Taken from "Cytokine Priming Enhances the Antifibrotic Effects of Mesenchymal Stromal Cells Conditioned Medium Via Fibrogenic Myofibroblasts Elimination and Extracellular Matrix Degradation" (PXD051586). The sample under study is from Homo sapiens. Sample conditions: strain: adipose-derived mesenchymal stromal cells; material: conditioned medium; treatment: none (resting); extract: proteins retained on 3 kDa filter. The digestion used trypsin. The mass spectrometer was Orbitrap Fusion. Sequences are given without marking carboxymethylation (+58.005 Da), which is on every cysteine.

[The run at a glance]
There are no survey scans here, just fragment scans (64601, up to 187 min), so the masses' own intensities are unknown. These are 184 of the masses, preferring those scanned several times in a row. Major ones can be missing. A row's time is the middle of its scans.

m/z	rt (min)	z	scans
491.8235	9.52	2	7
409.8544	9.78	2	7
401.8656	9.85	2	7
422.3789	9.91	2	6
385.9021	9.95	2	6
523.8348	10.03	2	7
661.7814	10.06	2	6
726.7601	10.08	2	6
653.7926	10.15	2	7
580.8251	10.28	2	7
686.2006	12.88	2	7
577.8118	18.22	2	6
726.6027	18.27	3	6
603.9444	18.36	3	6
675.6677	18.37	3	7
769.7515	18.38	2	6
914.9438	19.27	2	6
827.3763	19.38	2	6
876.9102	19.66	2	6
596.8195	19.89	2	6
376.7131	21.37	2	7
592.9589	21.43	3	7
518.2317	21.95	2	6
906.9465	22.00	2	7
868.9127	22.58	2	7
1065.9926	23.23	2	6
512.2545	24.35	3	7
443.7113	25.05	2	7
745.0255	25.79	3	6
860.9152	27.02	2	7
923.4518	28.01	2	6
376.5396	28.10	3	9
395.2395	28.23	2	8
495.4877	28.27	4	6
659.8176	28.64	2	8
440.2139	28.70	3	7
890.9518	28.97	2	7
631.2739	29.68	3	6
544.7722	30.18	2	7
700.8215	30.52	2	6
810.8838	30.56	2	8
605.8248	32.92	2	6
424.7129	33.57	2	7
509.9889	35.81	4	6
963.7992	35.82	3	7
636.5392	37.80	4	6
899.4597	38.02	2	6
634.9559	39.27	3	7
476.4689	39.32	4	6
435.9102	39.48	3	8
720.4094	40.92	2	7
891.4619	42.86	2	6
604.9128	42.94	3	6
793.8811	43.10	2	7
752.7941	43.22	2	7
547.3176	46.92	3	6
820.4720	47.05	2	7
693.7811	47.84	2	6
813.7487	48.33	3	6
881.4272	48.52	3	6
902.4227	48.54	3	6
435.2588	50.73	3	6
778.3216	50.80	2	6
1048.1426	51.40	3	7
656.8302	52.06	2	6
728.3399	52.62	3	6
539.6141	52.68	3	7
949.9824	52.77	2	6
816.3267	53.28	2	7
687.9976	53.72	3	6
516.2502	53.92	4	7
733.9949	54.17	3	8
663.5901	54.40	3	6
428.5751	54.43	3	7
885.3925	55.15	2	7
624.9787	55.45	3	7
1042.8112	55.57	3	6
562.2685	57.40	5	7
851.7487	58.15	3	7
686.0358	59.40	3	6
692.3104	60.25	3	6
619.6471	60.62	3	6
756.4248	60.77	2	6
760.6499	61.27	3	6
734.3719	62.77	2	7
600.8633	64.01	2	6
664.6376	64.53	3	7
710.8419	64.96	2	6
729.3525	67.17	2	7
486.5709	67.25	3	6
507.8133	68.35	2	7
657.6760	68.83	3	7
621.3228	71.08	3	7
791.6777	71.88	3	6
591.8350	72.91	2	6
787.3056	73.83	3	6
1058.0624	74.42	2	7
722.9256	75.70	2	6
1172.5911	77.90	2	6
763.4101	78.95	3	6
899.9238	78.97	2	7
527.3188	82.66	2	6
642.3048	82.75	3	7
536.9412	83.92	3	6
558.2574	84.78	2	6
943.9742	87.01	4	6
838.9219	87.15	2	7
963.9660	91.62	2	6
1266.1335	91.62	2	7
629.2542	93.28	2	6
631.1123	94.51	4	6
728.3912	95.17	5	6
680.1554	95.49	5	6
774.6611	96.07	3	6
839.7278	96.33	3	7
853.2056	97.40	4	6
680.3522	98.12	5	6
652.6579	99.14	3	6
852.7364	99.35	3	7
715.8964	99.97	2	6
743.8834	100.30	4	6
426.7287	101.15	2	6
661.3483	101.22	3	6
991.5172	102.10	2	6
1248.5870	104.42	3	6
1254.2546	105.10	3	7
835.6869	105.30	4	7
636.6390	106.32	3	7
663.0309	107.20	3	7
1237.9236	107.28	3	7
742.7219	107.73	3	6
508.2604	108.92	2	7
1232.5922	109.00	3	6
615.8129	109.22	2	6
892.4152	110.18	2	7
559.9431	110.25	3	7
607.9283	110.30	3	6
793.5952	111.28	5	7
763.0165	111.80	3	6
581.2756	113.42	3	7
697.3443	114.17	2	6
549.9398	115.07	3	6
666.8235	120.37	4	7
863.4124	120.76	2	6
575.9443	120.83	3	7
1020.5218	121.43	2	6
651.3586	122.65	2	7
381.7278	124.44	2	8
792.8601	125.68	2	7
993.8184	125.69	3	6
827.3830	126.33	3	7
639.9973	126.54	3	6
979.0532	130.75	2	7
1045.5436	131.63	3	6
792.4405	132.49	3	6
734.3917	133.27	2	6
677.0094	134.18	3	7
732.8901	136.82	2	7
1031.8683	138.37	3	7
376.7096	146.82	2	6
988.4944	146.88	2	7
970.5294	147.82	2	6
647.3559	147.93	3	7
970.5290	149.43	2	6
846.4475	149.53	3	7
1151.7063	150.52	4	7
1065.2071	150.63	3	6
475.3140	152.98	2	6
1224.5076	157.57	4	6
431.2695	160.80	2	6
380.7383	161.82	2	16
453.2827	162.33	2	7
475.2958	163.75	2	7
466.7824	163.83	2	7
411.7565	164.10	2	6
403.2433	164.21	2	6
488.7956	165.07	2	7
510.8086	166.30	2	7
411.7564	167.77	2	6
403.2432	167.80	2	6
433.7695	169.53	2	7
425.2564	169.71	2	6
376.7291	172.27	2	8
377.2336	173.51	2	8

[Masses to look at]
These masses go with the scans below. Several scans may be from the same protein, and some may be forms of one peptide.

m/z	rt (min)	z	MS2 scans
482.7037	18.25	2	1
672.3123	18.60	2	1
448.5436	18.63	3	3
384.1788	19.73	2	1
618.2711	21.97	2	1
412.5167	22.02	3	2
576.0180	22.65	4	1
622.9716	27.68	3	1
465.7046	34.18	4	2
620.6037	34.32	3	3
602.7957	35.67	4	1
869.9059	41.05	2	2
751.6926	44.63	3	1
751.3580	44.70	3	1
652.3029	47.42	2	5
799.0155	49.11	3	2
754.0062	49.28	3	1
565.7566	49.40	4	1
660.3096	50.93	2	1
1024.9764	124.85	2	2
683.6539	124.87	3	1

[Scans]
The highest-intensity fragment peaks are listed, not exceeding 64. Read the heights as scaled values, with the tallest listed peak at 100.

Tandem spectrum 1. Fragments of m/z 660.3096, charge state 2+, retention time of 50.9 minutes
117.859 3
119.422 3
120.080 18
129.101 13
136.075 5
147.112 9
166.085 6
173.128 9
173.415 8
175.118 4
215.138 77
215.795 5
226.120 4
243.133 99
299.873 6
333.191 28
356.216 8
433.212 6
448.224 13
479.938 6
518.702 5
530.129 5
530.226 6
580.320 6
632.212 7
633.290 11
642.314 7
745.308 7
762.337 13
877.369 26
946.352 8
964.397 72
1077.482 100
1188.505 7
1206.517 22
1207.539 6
Peak identities:
147.11 y1 +K
333.19 y2 +W
633.29 y5 +NAD
762.34 y6 +E
877.37 y7 +D
964.40 y8 +S
1077.48 y9 +L
1206.52 y10 +E
243.13 b2 +IE
356.22 b3 +L
129.10 y1-H2O
745.31 y6-NH3
1188.51 y10-H2O
215.14 a2
First choice: IELSDENADWK, probability 99%
From: Follistatin-related protein 1 (FSTL1, Q12841)

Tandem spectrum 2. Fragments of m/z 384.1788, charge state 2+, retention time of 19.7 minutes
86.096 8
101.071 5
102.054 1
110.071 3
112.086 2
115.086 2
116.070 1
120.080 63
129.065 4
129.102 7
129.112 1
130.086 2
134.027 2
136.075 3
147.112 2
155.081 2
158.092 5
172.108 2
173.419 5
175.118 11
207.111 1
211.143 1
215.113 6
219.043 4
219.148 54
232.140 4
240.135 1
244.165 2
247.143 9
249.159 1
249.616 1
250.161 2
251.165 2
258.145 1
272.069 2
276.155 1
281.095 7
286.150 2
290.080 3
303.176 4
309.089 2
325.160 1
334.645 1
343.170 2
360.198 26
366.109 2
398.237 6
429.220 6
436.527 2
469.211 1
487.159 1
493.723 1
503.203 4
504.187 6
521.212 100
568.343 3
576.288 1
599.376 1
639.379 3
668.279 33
Peak identities:
175.12 y1 +R
232.14 y2 +G
303.18 y3 +A
360.20 y4 +G
521.21 y5 +C
668.28 y6 +F
334.65 y6++
247.14 b2 +VF
158.09 y1-NH3
215.11 y2-NH3
286.15 y3-NH3
343.17 y4-NH3
504.19 y5-NH3
219.15 a2
101.07 int GA-CO
129.07 int GA
219.04 int CG
281.10 int FC-CO
290.08 int CGA
309.09 int FC
366.11 int FCG
112.09 imm. R-NH3
120.08 imm. F
129.11 imm. R
First choice: VFCGAGR, probability 99%
From: Follistatin-related protein 1 (FSTL1, Q12841)

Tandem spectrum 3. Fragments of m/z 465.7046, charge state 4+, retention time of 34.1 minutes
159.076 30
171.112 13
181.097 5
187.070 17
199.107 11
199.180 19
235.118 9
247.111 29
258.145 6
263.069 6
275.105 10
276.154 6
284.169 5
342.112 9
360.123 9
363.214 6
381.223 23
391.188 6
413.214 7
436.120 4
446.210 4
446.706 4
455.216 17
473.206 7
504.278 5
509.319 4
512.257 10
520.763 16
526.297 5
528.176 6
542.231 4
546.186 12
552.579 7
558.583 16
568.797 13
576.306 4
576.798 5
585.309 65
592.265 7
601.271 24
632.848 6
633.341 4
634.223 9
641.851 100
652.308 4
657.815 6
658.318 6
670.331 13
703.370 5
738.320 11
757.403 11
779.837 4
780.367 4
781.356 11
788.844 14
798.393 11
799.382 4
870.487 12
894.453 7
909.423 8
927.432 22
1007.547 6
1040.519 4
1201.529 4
Peak identities:
284.17 y2 +HK
381.22 y3 +P
509.32 y4 +K
670.33 y5 +C
798.39 y6 +Q
927.43 y7 +E
1040.52 y8 +I
520.76 y8++
1201.53 y9 +C
601.27 y9++
657.82 y10++ +L
738.32 y11++ +C
788.84 y12++ +T
558.58 y13+++ +P
187.07 b2 +GE
546.19 b5 +PTC
363.21 y3-H2O
391.19 y6-NH3++
909.42 y7-H2O
455.22 y7-H2O++
592.27 y9-H2O++
779.84 y12-H2O++
528.18 b5-H2O
159.08 a2
171.11 int PT-CO
181.10 int PT-H2O
199.11 int PT
235.12 int PH
247.11 int CL-CO
263.07 int TC
275.11 int CL
342.11 int PTC-H2O
360.12 int PTC
436.12 int CLC
473.21 int PTCL
634.22 int PTCLC
658.32 y10++ iso1
First choice: GEPTCLCIEQCKPHK, probability 99%
From: Follistatin-related protein 1 (FSTL1, Q12841)

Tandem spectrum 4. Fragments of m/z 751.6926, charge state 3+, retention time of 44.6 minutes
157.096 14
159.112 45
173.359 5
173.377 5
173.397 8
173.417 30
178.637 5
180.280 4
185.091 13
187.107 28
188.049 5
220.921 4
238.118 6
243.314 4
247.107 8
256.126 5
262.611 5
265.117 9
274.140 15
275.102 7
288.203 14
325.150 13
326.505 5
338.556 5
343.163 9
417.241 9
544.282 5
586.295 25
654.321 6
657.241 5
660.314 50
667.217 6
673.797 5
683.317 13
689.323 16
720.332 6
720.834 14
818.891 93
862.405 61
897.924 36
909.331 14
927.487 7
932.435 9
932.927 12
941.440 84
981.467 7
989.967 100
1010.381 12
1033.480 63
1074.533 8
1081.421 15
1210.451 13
Peak identities:
288.20 y2 +LR
417.24 y3 +E
720.83 y11++
818.89 y13++ +PV
862.41 y14++ +S
897.92 y15++ +A
941.44 y16++ +S
989.97 y17++ +P
660.31 y17+++
1033.48 y18++ +S
689.32 y18+++
187.11 b2 +SV
274.14 b3 +S
932.44 y16-H2O++
932.93 y16-NH3++
256.13 b3-H2O
159.11 a2
157.10 int SP-CO
185.09 int SP
343.16 int SPSA
First choice: SVSPSASPVVCYQSNRDELR as its M+1 isotope, probability 90%
From: Follistatin-related protein 1 (FSTL1, Q12841)

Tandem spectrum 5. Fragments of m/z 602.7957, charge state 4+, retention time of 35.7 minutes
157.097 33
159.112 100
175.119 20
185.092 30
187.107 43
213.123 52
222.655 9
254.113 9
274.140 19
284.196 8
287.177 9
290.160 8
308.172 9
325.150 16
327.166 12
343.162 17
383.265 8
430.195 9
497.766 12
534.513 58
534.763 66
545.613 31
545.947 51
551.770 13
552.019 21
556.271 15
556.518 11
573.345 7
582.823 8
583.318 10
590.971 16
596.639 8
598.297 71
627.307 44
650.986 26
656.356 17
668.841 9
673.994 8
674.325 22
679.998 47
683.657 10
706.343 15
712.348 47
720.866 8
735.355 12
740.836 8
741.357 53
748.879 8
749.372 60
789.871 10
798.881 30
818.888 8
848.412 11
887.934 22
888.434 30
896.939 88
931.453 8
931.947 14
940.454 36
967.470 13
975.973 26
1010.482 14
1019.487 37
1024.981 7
Peak identities:
175.12 y1 +R
222.66 y3++ +LR
573.35 y4 +E
287.18 y4++
668.84 y10++
798.88 y12++ +VC
848.41 y13++ +V
896.94 y14++ +P
598.30 y14+++
940.45 y15++ +S
627.31 y15+++
975.97 y16++ +A
650.99 y16+++
1019.49 y17++ +S
680.00 y17+++
712.35 y18+++ +P
534.51 y18++++
741.36 y19+++ +S
556.27 y19++++
187.11 b2 +SV
274.14 b3 +S
740.84 y11-NH3++
789.87 y12-H2O++
887.93 y14-H2O++
888.43 y14-NH3++
931.45 y15-H2O++
931.95 y15-NH3++
967.47 y16-NH3++
1010.48 y17-H2O++
159.11 a2
157.10 int SP-CO
185.09 int SP
343.16 int SPSA
534.76 y18++++ iso1
556.52 y19++++ iso1
First choice: SVSPSASPVVCYQSNRDELRR, probability 99%
From: Follistatin-related protein 1 (FSTL1, Q12841)

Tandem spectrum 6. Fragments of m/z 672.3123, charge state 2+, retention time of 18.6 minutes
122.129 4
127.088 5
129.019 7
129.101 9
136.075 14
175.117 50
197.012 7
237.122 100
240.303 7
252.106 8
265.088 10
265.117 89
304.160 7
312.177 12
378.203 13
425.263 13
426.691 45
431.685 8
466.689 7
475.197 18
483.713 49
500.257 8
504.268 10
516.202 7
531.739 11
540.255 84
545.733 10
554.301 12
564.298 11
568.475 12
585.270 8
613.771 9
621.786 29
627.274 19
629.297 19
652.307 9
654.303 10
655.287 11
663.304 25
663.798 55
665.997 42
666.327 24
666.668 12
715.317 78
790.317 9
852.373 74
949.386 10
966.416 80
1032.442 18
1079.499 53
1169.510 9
Peak identities:
175.12 y1 +R
312.18 y2 +H
425.26 y3 +L
554.30 y4 +E
715.32 y5 +C
852.37 y6 +H
426.69 y6++
966.42 y7 +N
483.71 y7++
1079.50 y8 +L
540.26 y8++
621.79 y9++ +Y
265.12 b2 +TY
378.20 b3 +L
629.30 b5 +NH
790.32 b6 +C
1032.44 b8 +EL
1169.51 b9 +H
949.39 y7-NH3
475.20 y7-NH3++
531.74 y8-NH3++
237.12 a2
663.30 prec-H2O++
663.80 prec-NH3++
252.11 int NH
136.08 imm. Y
First choice: TYLNHCELHR, probability 99%
From: Follistatin-related protein 1 (FSTL1, Q12841)

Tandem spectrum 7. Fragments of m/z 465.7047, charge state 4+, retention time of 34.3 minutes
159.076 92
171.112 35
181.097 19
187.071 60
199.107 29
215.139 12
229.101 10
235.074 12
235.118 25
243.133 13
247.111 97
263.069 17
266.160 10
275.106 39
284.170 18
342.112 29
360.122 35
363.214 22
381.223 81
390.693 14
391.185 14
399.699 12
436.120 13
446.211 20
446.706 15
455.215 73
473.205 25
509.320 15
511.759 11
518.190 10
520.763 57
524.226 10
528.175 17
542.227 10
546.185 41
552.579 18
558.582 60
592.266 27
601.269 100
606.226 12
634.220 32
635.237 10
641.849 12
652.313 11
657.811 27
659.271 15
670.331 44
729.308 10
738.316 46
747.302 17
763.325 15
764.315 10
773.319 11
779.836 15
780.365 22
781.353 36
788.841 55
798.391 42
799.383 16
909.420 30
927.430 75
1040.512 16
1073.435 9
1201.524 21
The same precursor as scan 3 and at about the same time. Recurring here: scan 3's y8, y8++, y9, y9++, y10++, y11++, y12++ and y13+++.
Peak identities:
284.17 y2 +HK
381.22 y3 +P
509.32 y4 +K
670.33 y5 +C
798.39 y6 +Q
399.70 y6++
927.43 y7 +E
1040.51 y8 +I
520.76 y8++
1201.52 y9 +C
601.27 y9++
657.81 y10++ +L
738.32 y11++ +C
788.84 y12++ +T
558.58 y13+++ +P
187.07 b2 +GE
546.19 b5 +PTC
659.27 b6 +L
266.16 y2-H2O
363.21 y3-H2O
391.19 y6-NH3++
909.42 y7-H2O
455.22 y7-H2O++
511.76 y8-H2O++
592.27 y9-H2O++
729.31 y11-H2O++
779.84 y12-H2O++
528.18 b5-H2O
159.08 a2
518.19 a5
171.11 int PT-CO
181.10 int PT-H2O
199.11 int PT
215.14 int IE-CO
235.07 int TC-CO
235.12 int PH
243.13 int IE
247.11 int CL-CO
263.07 int TC
275.11 int CL
342.11 int PTC-H2O
360.12 int PTC
436.12 int CLC
473.21 int PTCL
524.23 int CKPH
634.22 int PTCLC
747.30 int PTCLCI
First choice: GEPTCLCIEQCKPHK, probability 99%
From: Follistatin-related protein 1 (FSTL1, Q12841)

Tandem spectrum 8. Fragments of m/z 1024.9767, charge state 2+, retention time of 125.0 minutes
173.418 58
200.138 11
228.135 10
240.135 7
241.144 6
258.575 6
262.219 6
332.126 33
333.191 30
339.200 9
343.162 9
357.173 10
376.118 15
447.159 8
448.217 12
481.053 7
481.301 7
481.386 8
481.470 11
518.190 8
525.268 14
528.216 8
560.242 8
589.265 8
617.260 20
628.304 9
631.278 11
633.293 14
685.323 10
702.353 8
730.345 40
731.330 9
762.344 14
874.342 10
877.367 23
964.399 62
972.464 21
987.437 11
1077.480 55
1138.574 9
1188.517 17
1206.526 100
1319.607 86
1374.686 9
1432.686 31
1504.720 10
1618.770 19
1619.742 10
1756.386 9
Compared with scan 1, the neutral mass is about 729.33 Da heavier. Shared peaks include scan 1's y2, y5, y6, y7, y8, y9 and y10. Moved by the same mass: that scan's b2 to 972.46 (b9 here).
Peak identities:
333.19 y2 +WK
448.22 y3 +D
633.29 y5 +NA
762.34 y6 +E
877.37 y7 +D
964.40 y8 +S
1077.48 y9 +L
1206.53 y10 +E
1319.61 y11 +I
1432.69 y12 +L
1618.77 y14 +DA
332.13 b3 +GLC
617.26 b6 +VDA
730.35 b7 +L
972.46 b9 +IE
1188.52 y10-H2O
528.22 b5-H2O
589.27 a6
376.12 int CVD
First choice: GLCVDALIELSDENADWK, probability 99%
From: Follistatin-related protein 1 (FSTL1, Q12841)

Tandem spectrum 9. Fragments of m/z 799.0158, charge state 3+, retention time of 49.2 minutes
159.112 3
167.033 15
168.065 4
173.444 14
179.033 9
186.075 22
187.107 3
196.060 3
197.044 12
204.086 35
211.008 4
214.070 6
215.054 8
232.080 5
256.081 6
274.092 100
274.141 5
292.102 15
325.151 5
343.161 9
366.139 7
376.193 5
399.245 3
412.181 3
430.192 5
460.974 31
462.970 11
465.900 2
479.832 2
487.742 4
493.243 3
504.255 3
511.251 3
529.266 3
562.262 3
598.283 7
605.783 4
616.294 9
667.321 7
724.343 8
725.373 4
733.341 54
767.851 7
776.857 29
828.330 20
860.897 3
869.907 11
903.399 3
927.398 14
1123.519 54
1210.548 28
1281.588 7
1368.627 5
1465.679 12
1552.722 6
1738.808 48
Peak identities:
376.19 y3 +SNR
504.26 y4 +Q
667.32 y5 +Y
828.33 y6 +C
927.40 y7 +V
1123.52 y9 +PV
562.26 y9++
1210.55 y10 +S
605.78 y10++
1281.59 y11 +A
1368.63 y12 +S
1465.68 y13 +P
733.34 y13++
1552.72 y14 +S
776.86 y14++
187.11 b2 +SV
274.14 b3 +S
529.27 b6 +PSA
616.29 b7 +S
325.15 y5-H2O++
724.34 y13-H2O++
767.85 y14-H2O++
511.25 b6-H2O
598.28 b7-H2O
159.11 a2
168.07 oxonium HexNAc-2H2O
186.08 oxonium HexNAc-H2O
204.09 oxonium HexNAc
274.09 oxonium NeuAc-H2O
292.10 oxonium NeuAc
366.14 oxonium HexHexNAc
869.91 Y0++
1738.81 Y0
343.16 int SPSA
First choice: SVSPSASPVVCYQSNR, carrying O-linked sugar of composition HexNAc1Hex1NeuAc1 (+656.228 Da) at an undetermined site, probability 90%
From: Follistatin-related protein 1 (FSTL1, Q12841)

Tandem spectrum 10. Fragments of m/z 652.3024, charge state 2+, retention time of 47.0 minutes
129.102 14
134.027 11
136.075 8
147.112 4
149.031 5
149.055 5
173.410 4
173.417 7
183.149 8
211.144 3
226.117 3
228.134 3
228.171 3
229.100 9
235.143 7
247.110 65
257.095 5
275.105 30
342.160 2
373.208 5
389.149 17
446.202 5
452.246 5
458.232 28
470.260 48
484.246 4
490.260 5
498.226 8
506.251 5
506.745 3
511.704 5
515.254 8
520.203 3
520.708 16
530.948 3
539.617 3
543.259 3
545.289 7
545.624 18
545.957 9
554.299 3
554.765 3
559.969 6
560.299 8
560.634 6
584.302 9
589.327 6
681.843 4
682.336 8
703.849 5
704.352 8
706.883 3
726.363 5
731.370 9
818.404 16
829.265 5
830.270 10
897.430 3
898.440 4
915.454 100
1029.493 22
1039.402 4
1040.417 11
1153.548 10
Peak identities:
147.11 y1 +K
373.21 y3 +PE
470.26 y4 +P
584.30 y5 +N
731.37 y6 +F
818.40 y7 +S
915.45 y8 +P
458.23 y8++
1029.49 y9 +N
515.25 y9++
275.11 b2 +CL
389.15 b3 +N
129.10 y1-H2O
452.25 y4-H2O
506.25 y9-H2O++
257.10 b2-H2O
134.03 a1
247.11 a2
228.13 int LN
446.20 int NPSF
543.26 int PSFNP
First choice: CLNPSFNPPEK, probability 99%
From: Follistatin-related protein 1 (FSTL1, Q12841)

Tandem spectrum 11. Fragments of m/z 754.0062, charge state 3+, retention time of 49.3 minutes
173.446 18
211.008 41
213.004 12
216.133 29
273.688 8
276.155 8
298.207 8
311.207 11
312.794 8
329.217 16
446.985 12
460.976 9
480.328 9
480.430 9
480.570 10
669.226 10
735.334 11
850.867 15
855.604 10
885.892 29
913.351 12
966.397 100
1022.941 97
Peak identities:
276.16 y2 +EK
885.89 y16++
966.40 y17++ +C
1022.94 y18++ +I
216.13 b2 +SK
329.22 b3 +I
311.21 b3-H2O
First choice: SKICANVFCGAGRECAVTEK, probability 60%; alternatively something else, probability 40%
From: Follistatin-related protein 1 (FSTL1, Q12841), if the peptide is right

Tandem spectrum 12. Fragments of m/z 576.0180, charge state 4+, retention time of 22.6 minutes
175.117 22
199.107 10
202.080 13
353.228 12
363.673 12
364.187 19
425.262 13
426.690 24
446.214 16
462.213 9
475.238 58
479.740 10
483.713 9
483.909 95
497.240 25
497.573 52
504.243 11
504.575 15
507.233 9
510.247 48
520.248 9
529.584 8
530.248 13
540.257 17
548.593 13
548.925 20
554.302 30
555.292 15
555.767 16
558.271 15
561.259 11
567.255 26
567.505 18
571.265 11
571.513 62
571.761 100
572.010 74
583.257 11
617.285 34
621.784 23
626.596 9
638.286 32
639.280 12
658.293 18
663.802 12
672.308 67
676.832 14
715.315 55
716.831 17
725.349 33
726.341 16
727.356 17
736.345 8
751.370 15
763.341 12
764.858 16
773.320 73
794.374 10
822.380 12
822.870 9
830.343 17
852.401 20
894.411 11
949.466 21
Against scan 6, this peptide measures about 957.43 Da heavier. Recurring here: scan 6's y1, y3, y4, y5, y6++, y7++, y8++ and y9++.
Peak identities:
175.12 y1 +R
425.26 y3 +LH
554.30 y4 +E
715.32 y5 +C
426.69 y6++ +H
483.71 y7++ +N
540.26 y8++ +L
621.78 y9++ +Y
672.31 y10++ +T
736.35 y11++ +K
764.86 y12++ +G
510.25 y12+++
822.38 y13++ +N(deam)
548.59 y13+++
894.41 y15++ +GS
353.23 b3 +RPV
571.27 b5 +CG
658.29 b6 +S
773.32 b7 +N(deam)
830.34 b8 +G
530.25 b10++ +KT
725.35 b13++ +YLN
529.58 b14+++ +H
583.26 b15+++ +C
663.80 y10-NH3++
727.36 y11-H2O++
716.83 b13-NH3++
571.51 prec-H2O++++
571.76 prec-NH3++++
548.93 y13+++ iso1
572.01 prec-NH3++++ iso1
First choice: RPVCGSN(deam)GKTYLNHCELHR, probability 99%
From: Follistatin-related protein 1 (FSTL1, Q12841)

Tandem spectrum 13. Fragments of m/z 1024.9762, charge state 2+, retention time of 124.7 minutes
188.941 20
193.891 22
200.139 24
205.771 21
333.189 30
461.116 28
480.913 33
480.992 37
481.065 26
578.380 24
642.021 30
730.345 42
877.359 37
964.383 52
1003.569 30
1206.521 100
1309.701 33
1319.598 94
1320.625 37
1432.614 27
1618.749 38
The same precursor as scan 8 and at about the same time. Shared peaks include that scan's b7, y2, y7, y8, y10, y11 and y14.
Peak identities:
333.19 y2 +WK
877.36 y7
964.38 y8 +S
1206.52 y10 +EL
1319.60 y11 +I
1618.75 y14 +DAL
730.35 b7
First choice: GLCVDALIELSDENADWK, probability 90%
From: Follistatin-related protein 1 (FSTL1, Q12841)

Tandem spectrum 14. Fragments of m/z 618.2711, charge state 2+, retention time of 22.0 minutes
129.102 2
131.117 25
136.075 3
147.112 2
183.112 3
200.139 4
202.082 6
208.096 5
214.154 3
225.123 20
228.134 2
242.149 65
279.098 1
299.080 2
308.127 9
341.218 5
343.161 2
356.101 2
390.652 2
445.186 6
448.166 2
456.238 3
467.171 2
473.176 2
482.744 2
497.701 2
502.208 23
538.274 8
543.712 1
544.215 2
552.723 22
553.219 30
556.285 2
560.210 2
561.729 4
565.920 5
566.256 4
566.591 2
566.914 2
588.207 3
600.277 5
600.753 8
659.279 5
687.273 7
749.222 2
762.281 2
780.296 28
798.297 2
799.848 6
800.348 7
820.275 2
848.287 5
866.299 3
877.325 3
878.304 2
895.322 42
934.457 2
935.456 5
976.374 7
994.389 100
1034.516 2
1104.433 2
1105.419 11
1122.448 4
Peak identities:
147.11 y1 +K
308.13 y2 +C
445.19 y3 +H
502.21 y4 +G
780.30 y6 +YD
390.65 y6++
895.32 y7 +D
448.17 y7++
994.39 y8 +V
497.70 y8++
1122.45 y9 +Q
561.73 y9++
242.15 b2 +IQ
341.22 b3 +V
129.10 y1-H2O
762.28 y6-H2O
878.30 y7-NH3
976.37 y8-H2O
1104.43 y9-H2O
1105.42 y9-NH3
552.72 y9-H2O++
553.22 y9-NH3++
225.12 b2-NH3
214.15 a2
200.14 int QV-CO
228.13 int QV
279.10 int DY
299.08 int HC
343.16 int QVD
356.10 int GHC
473.18 int YDGH
136.08 imm. Y
First choice: IQVDYDGHCK, probability 99%
From: Follistatin-related protein 1 (FSTL1, Q12841)

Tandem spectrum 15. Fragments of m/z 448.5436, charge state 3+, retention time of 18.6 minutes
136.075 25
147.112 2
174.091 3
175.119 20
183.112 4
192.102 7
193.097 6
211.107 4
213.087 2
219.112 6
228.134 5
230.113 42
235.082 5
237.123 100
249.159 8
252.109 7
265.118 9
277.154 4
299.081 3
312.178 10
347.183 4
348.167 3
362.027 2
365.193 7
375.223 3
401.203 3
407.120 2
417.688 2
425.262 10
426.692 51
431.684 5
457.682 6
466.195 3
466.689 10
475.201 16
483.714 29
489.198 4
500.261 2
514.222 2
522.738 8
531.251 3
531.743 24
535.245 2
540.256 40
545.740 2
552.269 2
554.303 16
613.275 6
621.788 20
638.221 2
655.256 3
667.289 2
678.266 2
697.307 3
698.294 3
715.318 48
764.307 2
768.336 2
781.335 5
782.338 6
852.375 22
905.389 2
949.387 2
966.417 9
Same neutral mass as scan 6, at another charge and at about the same time. Recurring here: scan 6's y4, y5, y6, y6++, y7, y7++, y8++ and y9++.
Peak identities:
175.12 y1 +R
312.18 y2 +H
425.26 y3 +L
554.30 y4 +E
715.32 y5 +C
852.38 y6 +H
426.69 y6++
966.42 y7 +N
483.71 y7++
540.26 y8++ +L
621.79 y9++ +Y
265.12 b2 +TY
697.31 y5-H2O
698.29 y5-NH3
417.69 y6-H2O++
949.39 y7-NH3
475.20 y7-NH3++
531.25 y8-H2O++
531.74 y8-NH3++
613.28 y9-NH3++
237.12 a2
228.13 int LN
249.16 int YL-CO
252.11 int NH
277.15 int YL
299.08 int HC
365.19 int LNH
136.08 imm. Y
First choice: TYLNHCELHR, probability 99%
From: Follistatin-related protein 1 (FSTL1, Q12841)

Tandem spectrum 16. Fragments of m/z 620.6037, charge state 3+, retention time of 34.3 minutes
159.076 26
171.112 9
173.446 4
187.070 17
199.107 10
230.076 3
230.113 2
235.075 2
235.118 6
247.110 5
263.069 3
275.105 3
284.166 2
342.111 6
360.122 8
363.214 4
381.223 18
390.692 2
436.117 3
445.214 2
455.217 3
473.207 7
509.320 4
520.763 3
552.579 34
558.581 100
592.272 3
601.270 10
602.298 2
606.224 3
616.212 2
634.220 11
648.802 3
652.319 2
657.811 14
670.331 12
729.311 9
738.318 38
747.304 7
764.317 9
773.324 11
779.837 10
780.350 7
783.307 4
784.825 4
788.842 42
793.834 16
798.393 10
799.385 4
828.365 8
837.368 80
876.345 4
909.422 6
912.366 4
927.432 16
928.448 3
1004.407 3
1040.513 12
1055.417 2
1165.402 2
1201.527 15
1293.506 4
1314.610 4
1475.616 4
The same neutral mass as scan 3, in a different charge state and at about the same time. Recurring here: that scan's y8, y8++, y9, y9++, y10++, y11++, y12++ and y13+++.
Peak identities:
284.17 y2 +HK
381.22 y3 +P
509.32 y4 +K
670.33 y5 +C
798.39 y6 +Q
927.43 y7 +E
1040.51 y8 +I
520.76 y8++
1201.53 y9 +C
601.27 y9++
1314.61 y10 +L
657.81 y10++
1475.62 y11 +C
738.32 y11++
788.84 y12++ +T
837.37 y13++ +P
558.58 y13+++
187.07 b2 +GE
363.21 y3-H2O
909.42 y7-H2O
455.22 y7-H2O++
592.27 y9-H2O++
648.80 y10-H2O++
729.31 y11-H2O++
779.84 y12-H2O++
828.37 y13-H2O++
159.08 a2
171.11 int PT-CO
199.11 int PT
235.08 int TC-CO
235.12 int PH
247.11 int CL-CO
263.07 int TC
275.11 int CL
342.11 int PTC-H2O
360.12 int PTC
436.12 int CLC
473.21 int PTCL
634.22 int PTCLC
747.30 int PTCLCI
First choice: GEPTCLCIEQCKPHK, probability 99%
From: Follistatin-related protein 1 (FSTL1, Q12841)

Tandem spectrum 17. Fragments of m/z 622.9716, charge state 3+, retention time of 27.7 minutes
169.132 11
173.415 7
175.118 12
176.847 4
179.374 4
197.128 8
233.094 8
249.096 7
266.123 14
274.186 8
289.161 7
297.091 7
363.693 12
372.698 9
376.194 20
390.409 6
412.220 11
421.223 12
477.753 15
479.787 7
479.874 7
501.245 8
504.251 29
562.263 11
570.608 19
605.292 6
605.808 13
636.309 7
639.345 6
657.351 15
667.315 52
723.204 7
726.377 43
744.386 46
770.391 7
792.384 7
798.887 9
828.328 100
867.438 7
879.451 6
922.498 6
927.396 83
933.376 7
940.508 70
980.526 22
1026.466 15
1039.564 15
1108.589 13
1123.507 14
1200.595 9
Peak identities:
175.12 y1 +R
289.16 y2 +N
376.19 y3 +S
504.25 y4 +Q
667.32 y5 +Y
828.33 y6 +C
927.40 y7 +V
1026.47 y8 +V
1123.51 y9 +P
562.26 y9++
657.35 b7
744.39 b8 +S
372.70 b8++
421.22 b9++ +P
940.51 b10 +V
1200.60 b12 +VC
639.35 b7-H2O
726.38 b8-H2O
363.69 b8-H2O++
412.22 b9-H2O++
922.50 b10-H2O
169.13 int PV-CO
197.13 int PV
First choice: KSVSPSASPVVCYQSNR, probability 99%
From: Follistatin-related protein 1 (FSTL1, Q12841)

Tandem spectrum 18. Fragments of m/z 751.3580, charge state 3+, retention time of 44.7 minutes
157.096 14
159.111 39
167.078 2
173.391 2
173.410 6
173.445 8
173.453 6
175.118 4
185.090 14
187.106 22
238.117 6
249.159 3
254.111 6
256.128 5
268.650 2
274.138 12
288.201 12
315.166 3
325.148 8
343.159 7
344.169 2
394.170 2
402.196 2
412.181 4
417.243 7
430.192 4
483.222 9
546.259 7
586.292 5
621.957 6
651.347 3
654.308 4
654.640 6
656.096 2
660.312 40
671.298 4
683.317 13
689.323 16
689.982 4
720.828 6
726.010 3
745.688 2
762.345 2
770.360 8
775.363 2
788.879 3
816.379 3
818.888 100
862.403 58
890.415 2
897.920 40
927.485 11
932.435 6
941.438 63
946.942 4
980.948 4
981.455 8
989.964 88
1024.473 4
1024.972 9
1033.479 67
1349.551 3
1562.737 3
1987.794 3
Against scan 5, this peptide measures about 156.10 Da lighter. Recurring here: scan 5's b2, b3 and y1. Moved by the same mass, divided by the ion's charge: that scan's y4 to 417.24 (y3 here), y12++ to 720.83 (y11++ here), y13++ to 770.36 (y12++ here), y14++ to 818.89 (y13++ here), y15++ to 862.40 (y14++ here).
Peak identities:
175.12 y1 +R
288.20 y2 +L
417.24 y3 +E
671.30 y10++
720.83 y11++ +V
770.36 y12++ +V
818.89 y13++ +P
862.40 y14++ +S
897.92 y15++ +A
941.44 y16++ +S
989.96 y17++ +P
660.31 y17+++
1033.48 y18++ +S
689.32 y18+++
187.11 b2 +SV
274.14 b3 +S
932.44 y16-H2O++
980.95 y17-H2O++
981.46 y17-NH3++
1024.47 y18-H2O++
1024.97 y18-NH3++
256.13 b3-H2O
159.11 a2
157.10 int SP-CO
185.09 int SP
343.16 int SPSA
First choice: SVSPSASPVVCYQSNRDELR, probability 99%
From: Follistatin-related protein 1 (FSTL1, Q12841)

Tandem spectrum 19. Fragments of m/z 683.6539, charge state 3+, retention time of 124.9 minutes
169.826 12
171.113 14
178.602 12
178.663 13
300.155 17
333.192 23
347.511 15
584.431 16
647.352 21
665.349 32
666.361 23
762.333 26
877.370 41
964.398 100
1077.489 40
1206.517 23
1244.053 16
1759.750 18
The same neutral mass as scan 8, in a different charge state and at about the same time. Recurring here: scan 8's y2, y6, y7, y8, y9 and y10.
Peak identities:
333.19 y2 +WK
762.33 y6
877.37 y7 +D
964.40 y8 +S
1077.49 y9 +L
1206.52 y10 +E
171.11 b2 +GL
300.16 int DAL
First choice: GLCVDALIELSDENADWK, probability 90%
From: Follistatin-related protein 1 (FSTL1, Q12841)

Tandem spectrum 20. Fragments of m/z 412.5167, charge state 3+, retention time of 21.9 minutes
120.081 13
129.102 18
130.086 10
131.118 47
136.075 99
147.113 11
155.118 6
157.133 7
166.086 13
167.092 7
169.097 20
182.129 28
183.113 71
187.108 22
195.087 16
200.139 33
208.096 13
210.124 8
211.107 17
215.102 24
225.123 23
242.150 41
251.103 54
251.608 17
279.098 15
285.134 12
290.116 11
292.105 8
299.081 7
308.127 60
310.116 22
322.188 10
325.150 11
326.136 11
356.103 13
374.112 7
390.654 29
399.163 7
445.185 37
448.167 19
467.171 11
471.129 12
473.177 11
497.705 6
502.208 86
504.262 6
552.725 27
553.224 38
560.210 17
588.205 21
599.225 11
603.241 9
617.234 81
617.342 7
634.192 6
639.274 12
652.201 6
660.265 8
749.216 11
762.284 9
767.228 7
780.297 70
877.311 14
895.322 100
The same neutral mass as scan 14, in a different charge state and at about the same time. The peaks in common include that scan's y2, y3, y4, y6, y6++, y7, y7++ and y8++.
Peak identities:
147.11 y1 +K
308.13 y2 +C
445.19 y3 +H
502.21 y4 +G
251.61 y4++
617.23 y5 +D
780.30 y6 +Y
390.65 y6++
895.32 y7 +D
448.17 y7++
497.71 y8++ +V
242.15 b2 +IQ
129.10 y1-H2O
130.09 y1-NH3
290.12 y2-H2O
599.23 y5-H2O
762.28 y6-H2O
877.31 y7-H2O
552.73 y9-H2O++
225.12 b2-NH3
167.09 int GH-CO
187.11 int VD-CO
195.09 int GH
215.10 int VD
251.10 int DY-CO
279.10 int DY
299.08 int HC
310.12 int DGH
356.10 int GHC
471.13 int DGHC
473.18 int YDGH
136.08 imm. Y
First choice: IQVDYDGHCK, probability 99%
From: Follistatin-related protein 1 (FSTL1, Q12841)

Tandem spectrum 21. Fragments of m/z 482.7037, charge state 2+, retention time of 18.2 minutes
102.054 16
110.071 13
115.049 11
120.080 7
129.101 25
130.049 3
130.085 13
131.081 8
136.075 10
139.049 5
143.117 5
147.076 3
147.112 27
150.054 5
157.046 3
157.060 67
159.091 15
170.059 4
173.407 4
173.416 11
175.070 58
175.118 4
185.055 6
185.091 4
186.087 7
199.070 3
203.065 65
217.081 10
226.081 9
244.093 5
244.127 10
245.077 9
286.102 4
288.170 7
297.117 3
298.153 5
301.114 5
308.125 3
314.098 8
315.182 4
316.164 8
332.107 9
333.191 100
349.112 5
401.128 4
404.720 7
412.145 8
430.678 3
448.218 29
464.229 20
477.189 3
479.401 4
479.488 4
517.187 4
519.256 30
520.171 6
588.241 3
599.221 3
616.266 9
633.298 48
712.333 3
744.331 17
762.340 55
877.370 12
Compared with scan 1, the neutral mass is about 355.21 Da lighter. Shared peaks include scan 1's y1, y2, y5, y6 and y7.
Peak identities:
147.11 y1 +K
333.19 y2 +W
448.22 y3 +D
519.26 y4 +A
633.30 y5 +N
762.34 y6 +E
877.37 y7 +D
203.07 b2 +SD
332.11 b3 +E
517.19 b5 +NA
129.10 y1-H2O
130.09 y1-NH3
315.18 y2-H2O
316.16 y2-NH3
616.27 y5-NH3
744.33 y6-H2O
430.68 y7-NH3++
185.06 b2-H2O
314.10 b3-H2O
175.07 a2
186.09 int NA
217.08 int DE-CO
226.08 int EN-H2O
244.09 int EN
245.08 int DE
301.11 int NAD
102.05 imm. E
159.09 imm. W
First choice: SDENADWK, probability 99%
From: Follistatin-related protein 1 (FSTL1, Q12841)

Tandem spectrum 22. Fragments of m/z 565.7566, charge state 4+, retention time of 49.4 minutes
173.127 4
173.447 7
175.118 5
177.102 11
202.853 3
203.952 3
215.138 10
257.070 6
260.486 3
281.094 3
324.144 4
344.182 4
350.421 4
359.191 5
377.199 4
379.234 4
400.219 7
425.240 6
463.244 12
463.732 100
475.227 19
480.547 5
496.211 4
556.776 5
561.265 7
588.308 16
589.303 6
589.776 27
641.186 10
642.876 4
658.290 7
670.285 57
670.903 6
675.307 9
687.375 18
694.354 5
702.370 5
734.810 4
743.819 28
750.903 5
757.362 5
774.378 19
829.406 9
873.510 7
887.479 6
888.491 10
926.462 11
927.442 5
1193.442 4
Peak identities:
377.20 y3 +TEK
589.78 y11++
670.29 y12++ +C
743.82 y13++ +F
496.21 y13+++
561.27 b5
675.31 b6 +N
774.38 b7 +V
475.23 b13+++
359.19 y3-H2O
734.81 y13-H2O++
658.29 b6-NH3
757.36 b7-NH3
First choice: SKICANVFCGAGRECAVTEK, probability 90%
From: Follistatin-related protein 1 (FSTL1, Q12841)

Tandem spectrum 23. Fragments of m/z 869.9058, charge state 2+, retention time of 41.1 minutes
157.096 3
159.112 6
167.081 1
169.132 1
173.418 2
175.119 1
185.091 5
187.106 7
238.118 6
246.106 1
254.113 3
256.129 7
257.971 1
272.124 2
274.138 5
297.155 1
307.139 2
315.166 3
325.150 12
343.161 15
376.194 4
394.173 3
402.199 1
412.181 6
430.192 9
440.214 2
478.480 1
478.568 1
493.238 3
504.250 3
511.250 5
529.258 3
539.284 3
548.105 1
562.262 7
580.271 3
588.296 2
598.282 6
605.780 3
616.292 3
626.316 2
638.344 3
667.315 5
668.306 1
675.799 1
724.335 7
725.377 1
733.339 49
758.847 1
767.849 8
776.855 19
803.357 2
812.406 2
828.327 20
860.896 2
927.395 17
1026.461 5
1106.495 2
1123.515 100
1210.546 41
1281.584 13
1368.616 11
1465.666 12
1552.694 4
Relative to scan 17, the neutral mass is about 128.10 Da lighter. Recurring here: scan 17's y3, y4, y5, y6, y7, y8, y9 and y9++. Moved by the same mass: scan 17's b7 to 529.26 (b6 here), b8 to 616.29 (b7 here), b10 to 812.41 (b9 here).
Peak identities:
175.12 y1 +R
376.19 y3 +SN
504.25 y4 +Q
667.32 y5 +Y
828.33 y6 +C
927.40 y7 +V
1026.46 y8 +V
1123.52 y9 +P
562.26 y9++
1210.55 y10 +S
605.78 y10++
1281.58 y11 +A
1368.62 y12 +S
1465.67 y13 +P
733.34 y13++
1552.69 y14 +S
776.86 y14++
187.11 b2 +SV
274.14 b3 +S
529.26 b6 +PSA
616.29 b7 +S
812.41 b9 +PV
1106.50 y9-NH3
675.80 y12-H2O++
724.34 y13-H2O++
767.85 y14-H2O++
256.13 b3-H2O
440.21 b5-H2O
511.25 b6-H2O
598.28 b7-H2O
159.11 a2
588.30 a7
860.90 prec-H2O++
157.10 int SP-CO
167.08 int SP-H2O
185.09 int SP
246.11 int SAS
254.11 int SPS-H2O
272.12 int SPS
343.16 int SPSA
539.28 int PSASPV
First choice: SVSPSASPVVCYQSNR, probability 99%
From: Follistatin-related protein 1 (FSTL1, Q12841)

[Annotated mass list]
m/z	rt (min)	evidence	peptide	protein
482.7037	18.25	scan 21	SDENADWK	FSTL1
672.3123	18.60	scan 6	TYLNHCELHR	FSTL1
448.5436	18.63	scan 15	TYLNHCELHR	FSTL1
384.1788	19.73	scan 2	VFCGAGR	FSTL1
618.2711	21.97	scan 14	IQVDYDGHCK	FSTL1
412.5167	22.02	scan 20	IQVDYDGHCK	FSTL1
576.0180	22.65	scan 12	RPVCGSN(deam)GKTYLNHCELHR	FSTL1
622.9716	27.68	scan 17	KSVSPSASPVVCYQSNR	FSTL1
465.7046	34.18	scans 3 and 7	GEPTCLCIEQCKPHK	FSTL1
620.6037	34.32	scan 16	GEPTCLCIEQCKPHK	FSTL1
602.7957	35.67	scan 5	SVSPSASPVVCYQSNRDELRR	FSTL1
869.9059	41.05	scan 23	SVSPSASPVVCYQSNR	FSTL1
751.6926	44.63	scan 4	SVSPSASPVVCYQSNRDELR as its M+1 isotope	FSTL1
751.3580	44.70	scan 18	SVSPSASPVVCYQSNRDELR	FSTL1
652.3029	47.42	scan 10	CLNPSFNPPEK	FSTL1
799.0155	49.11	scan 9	SVSPSASPVVCYQSNR and O-linked sugar of composition HexNAc1Hex1NeuAc1 (+656.228 Da), position not fixed by the fragments	FSTL1
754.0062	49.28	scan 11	SKICANVFCGAGRECAVTEK (uncertain)	FSTL1, if the peptide is right
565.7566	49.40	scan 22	SKICANVFCGAGRECAVTEK	FSTL1
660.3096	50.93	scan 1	IELSDENADWK	FSTL1
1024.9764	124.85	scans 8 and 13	GLCVDALIELSDENADWK	FSTL1
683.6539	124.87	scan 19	GLCVDALIELSDENADWK	FSTL1

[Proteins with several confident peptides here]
- Scans 1, 2, 3, 4, 5, 6, 7, 8, 9, 10, 12, 13, 14, 15, 16, 17, 18, 19, 20, 21, 22 and 23: 14 peptides of Follistatin-related protein 1 (FSTL1, Q12841). These scans cover residues 28-81, 90-99, 102-123, 195-212 and 221-231 of its 308 residues. Scan 11 may belong here too.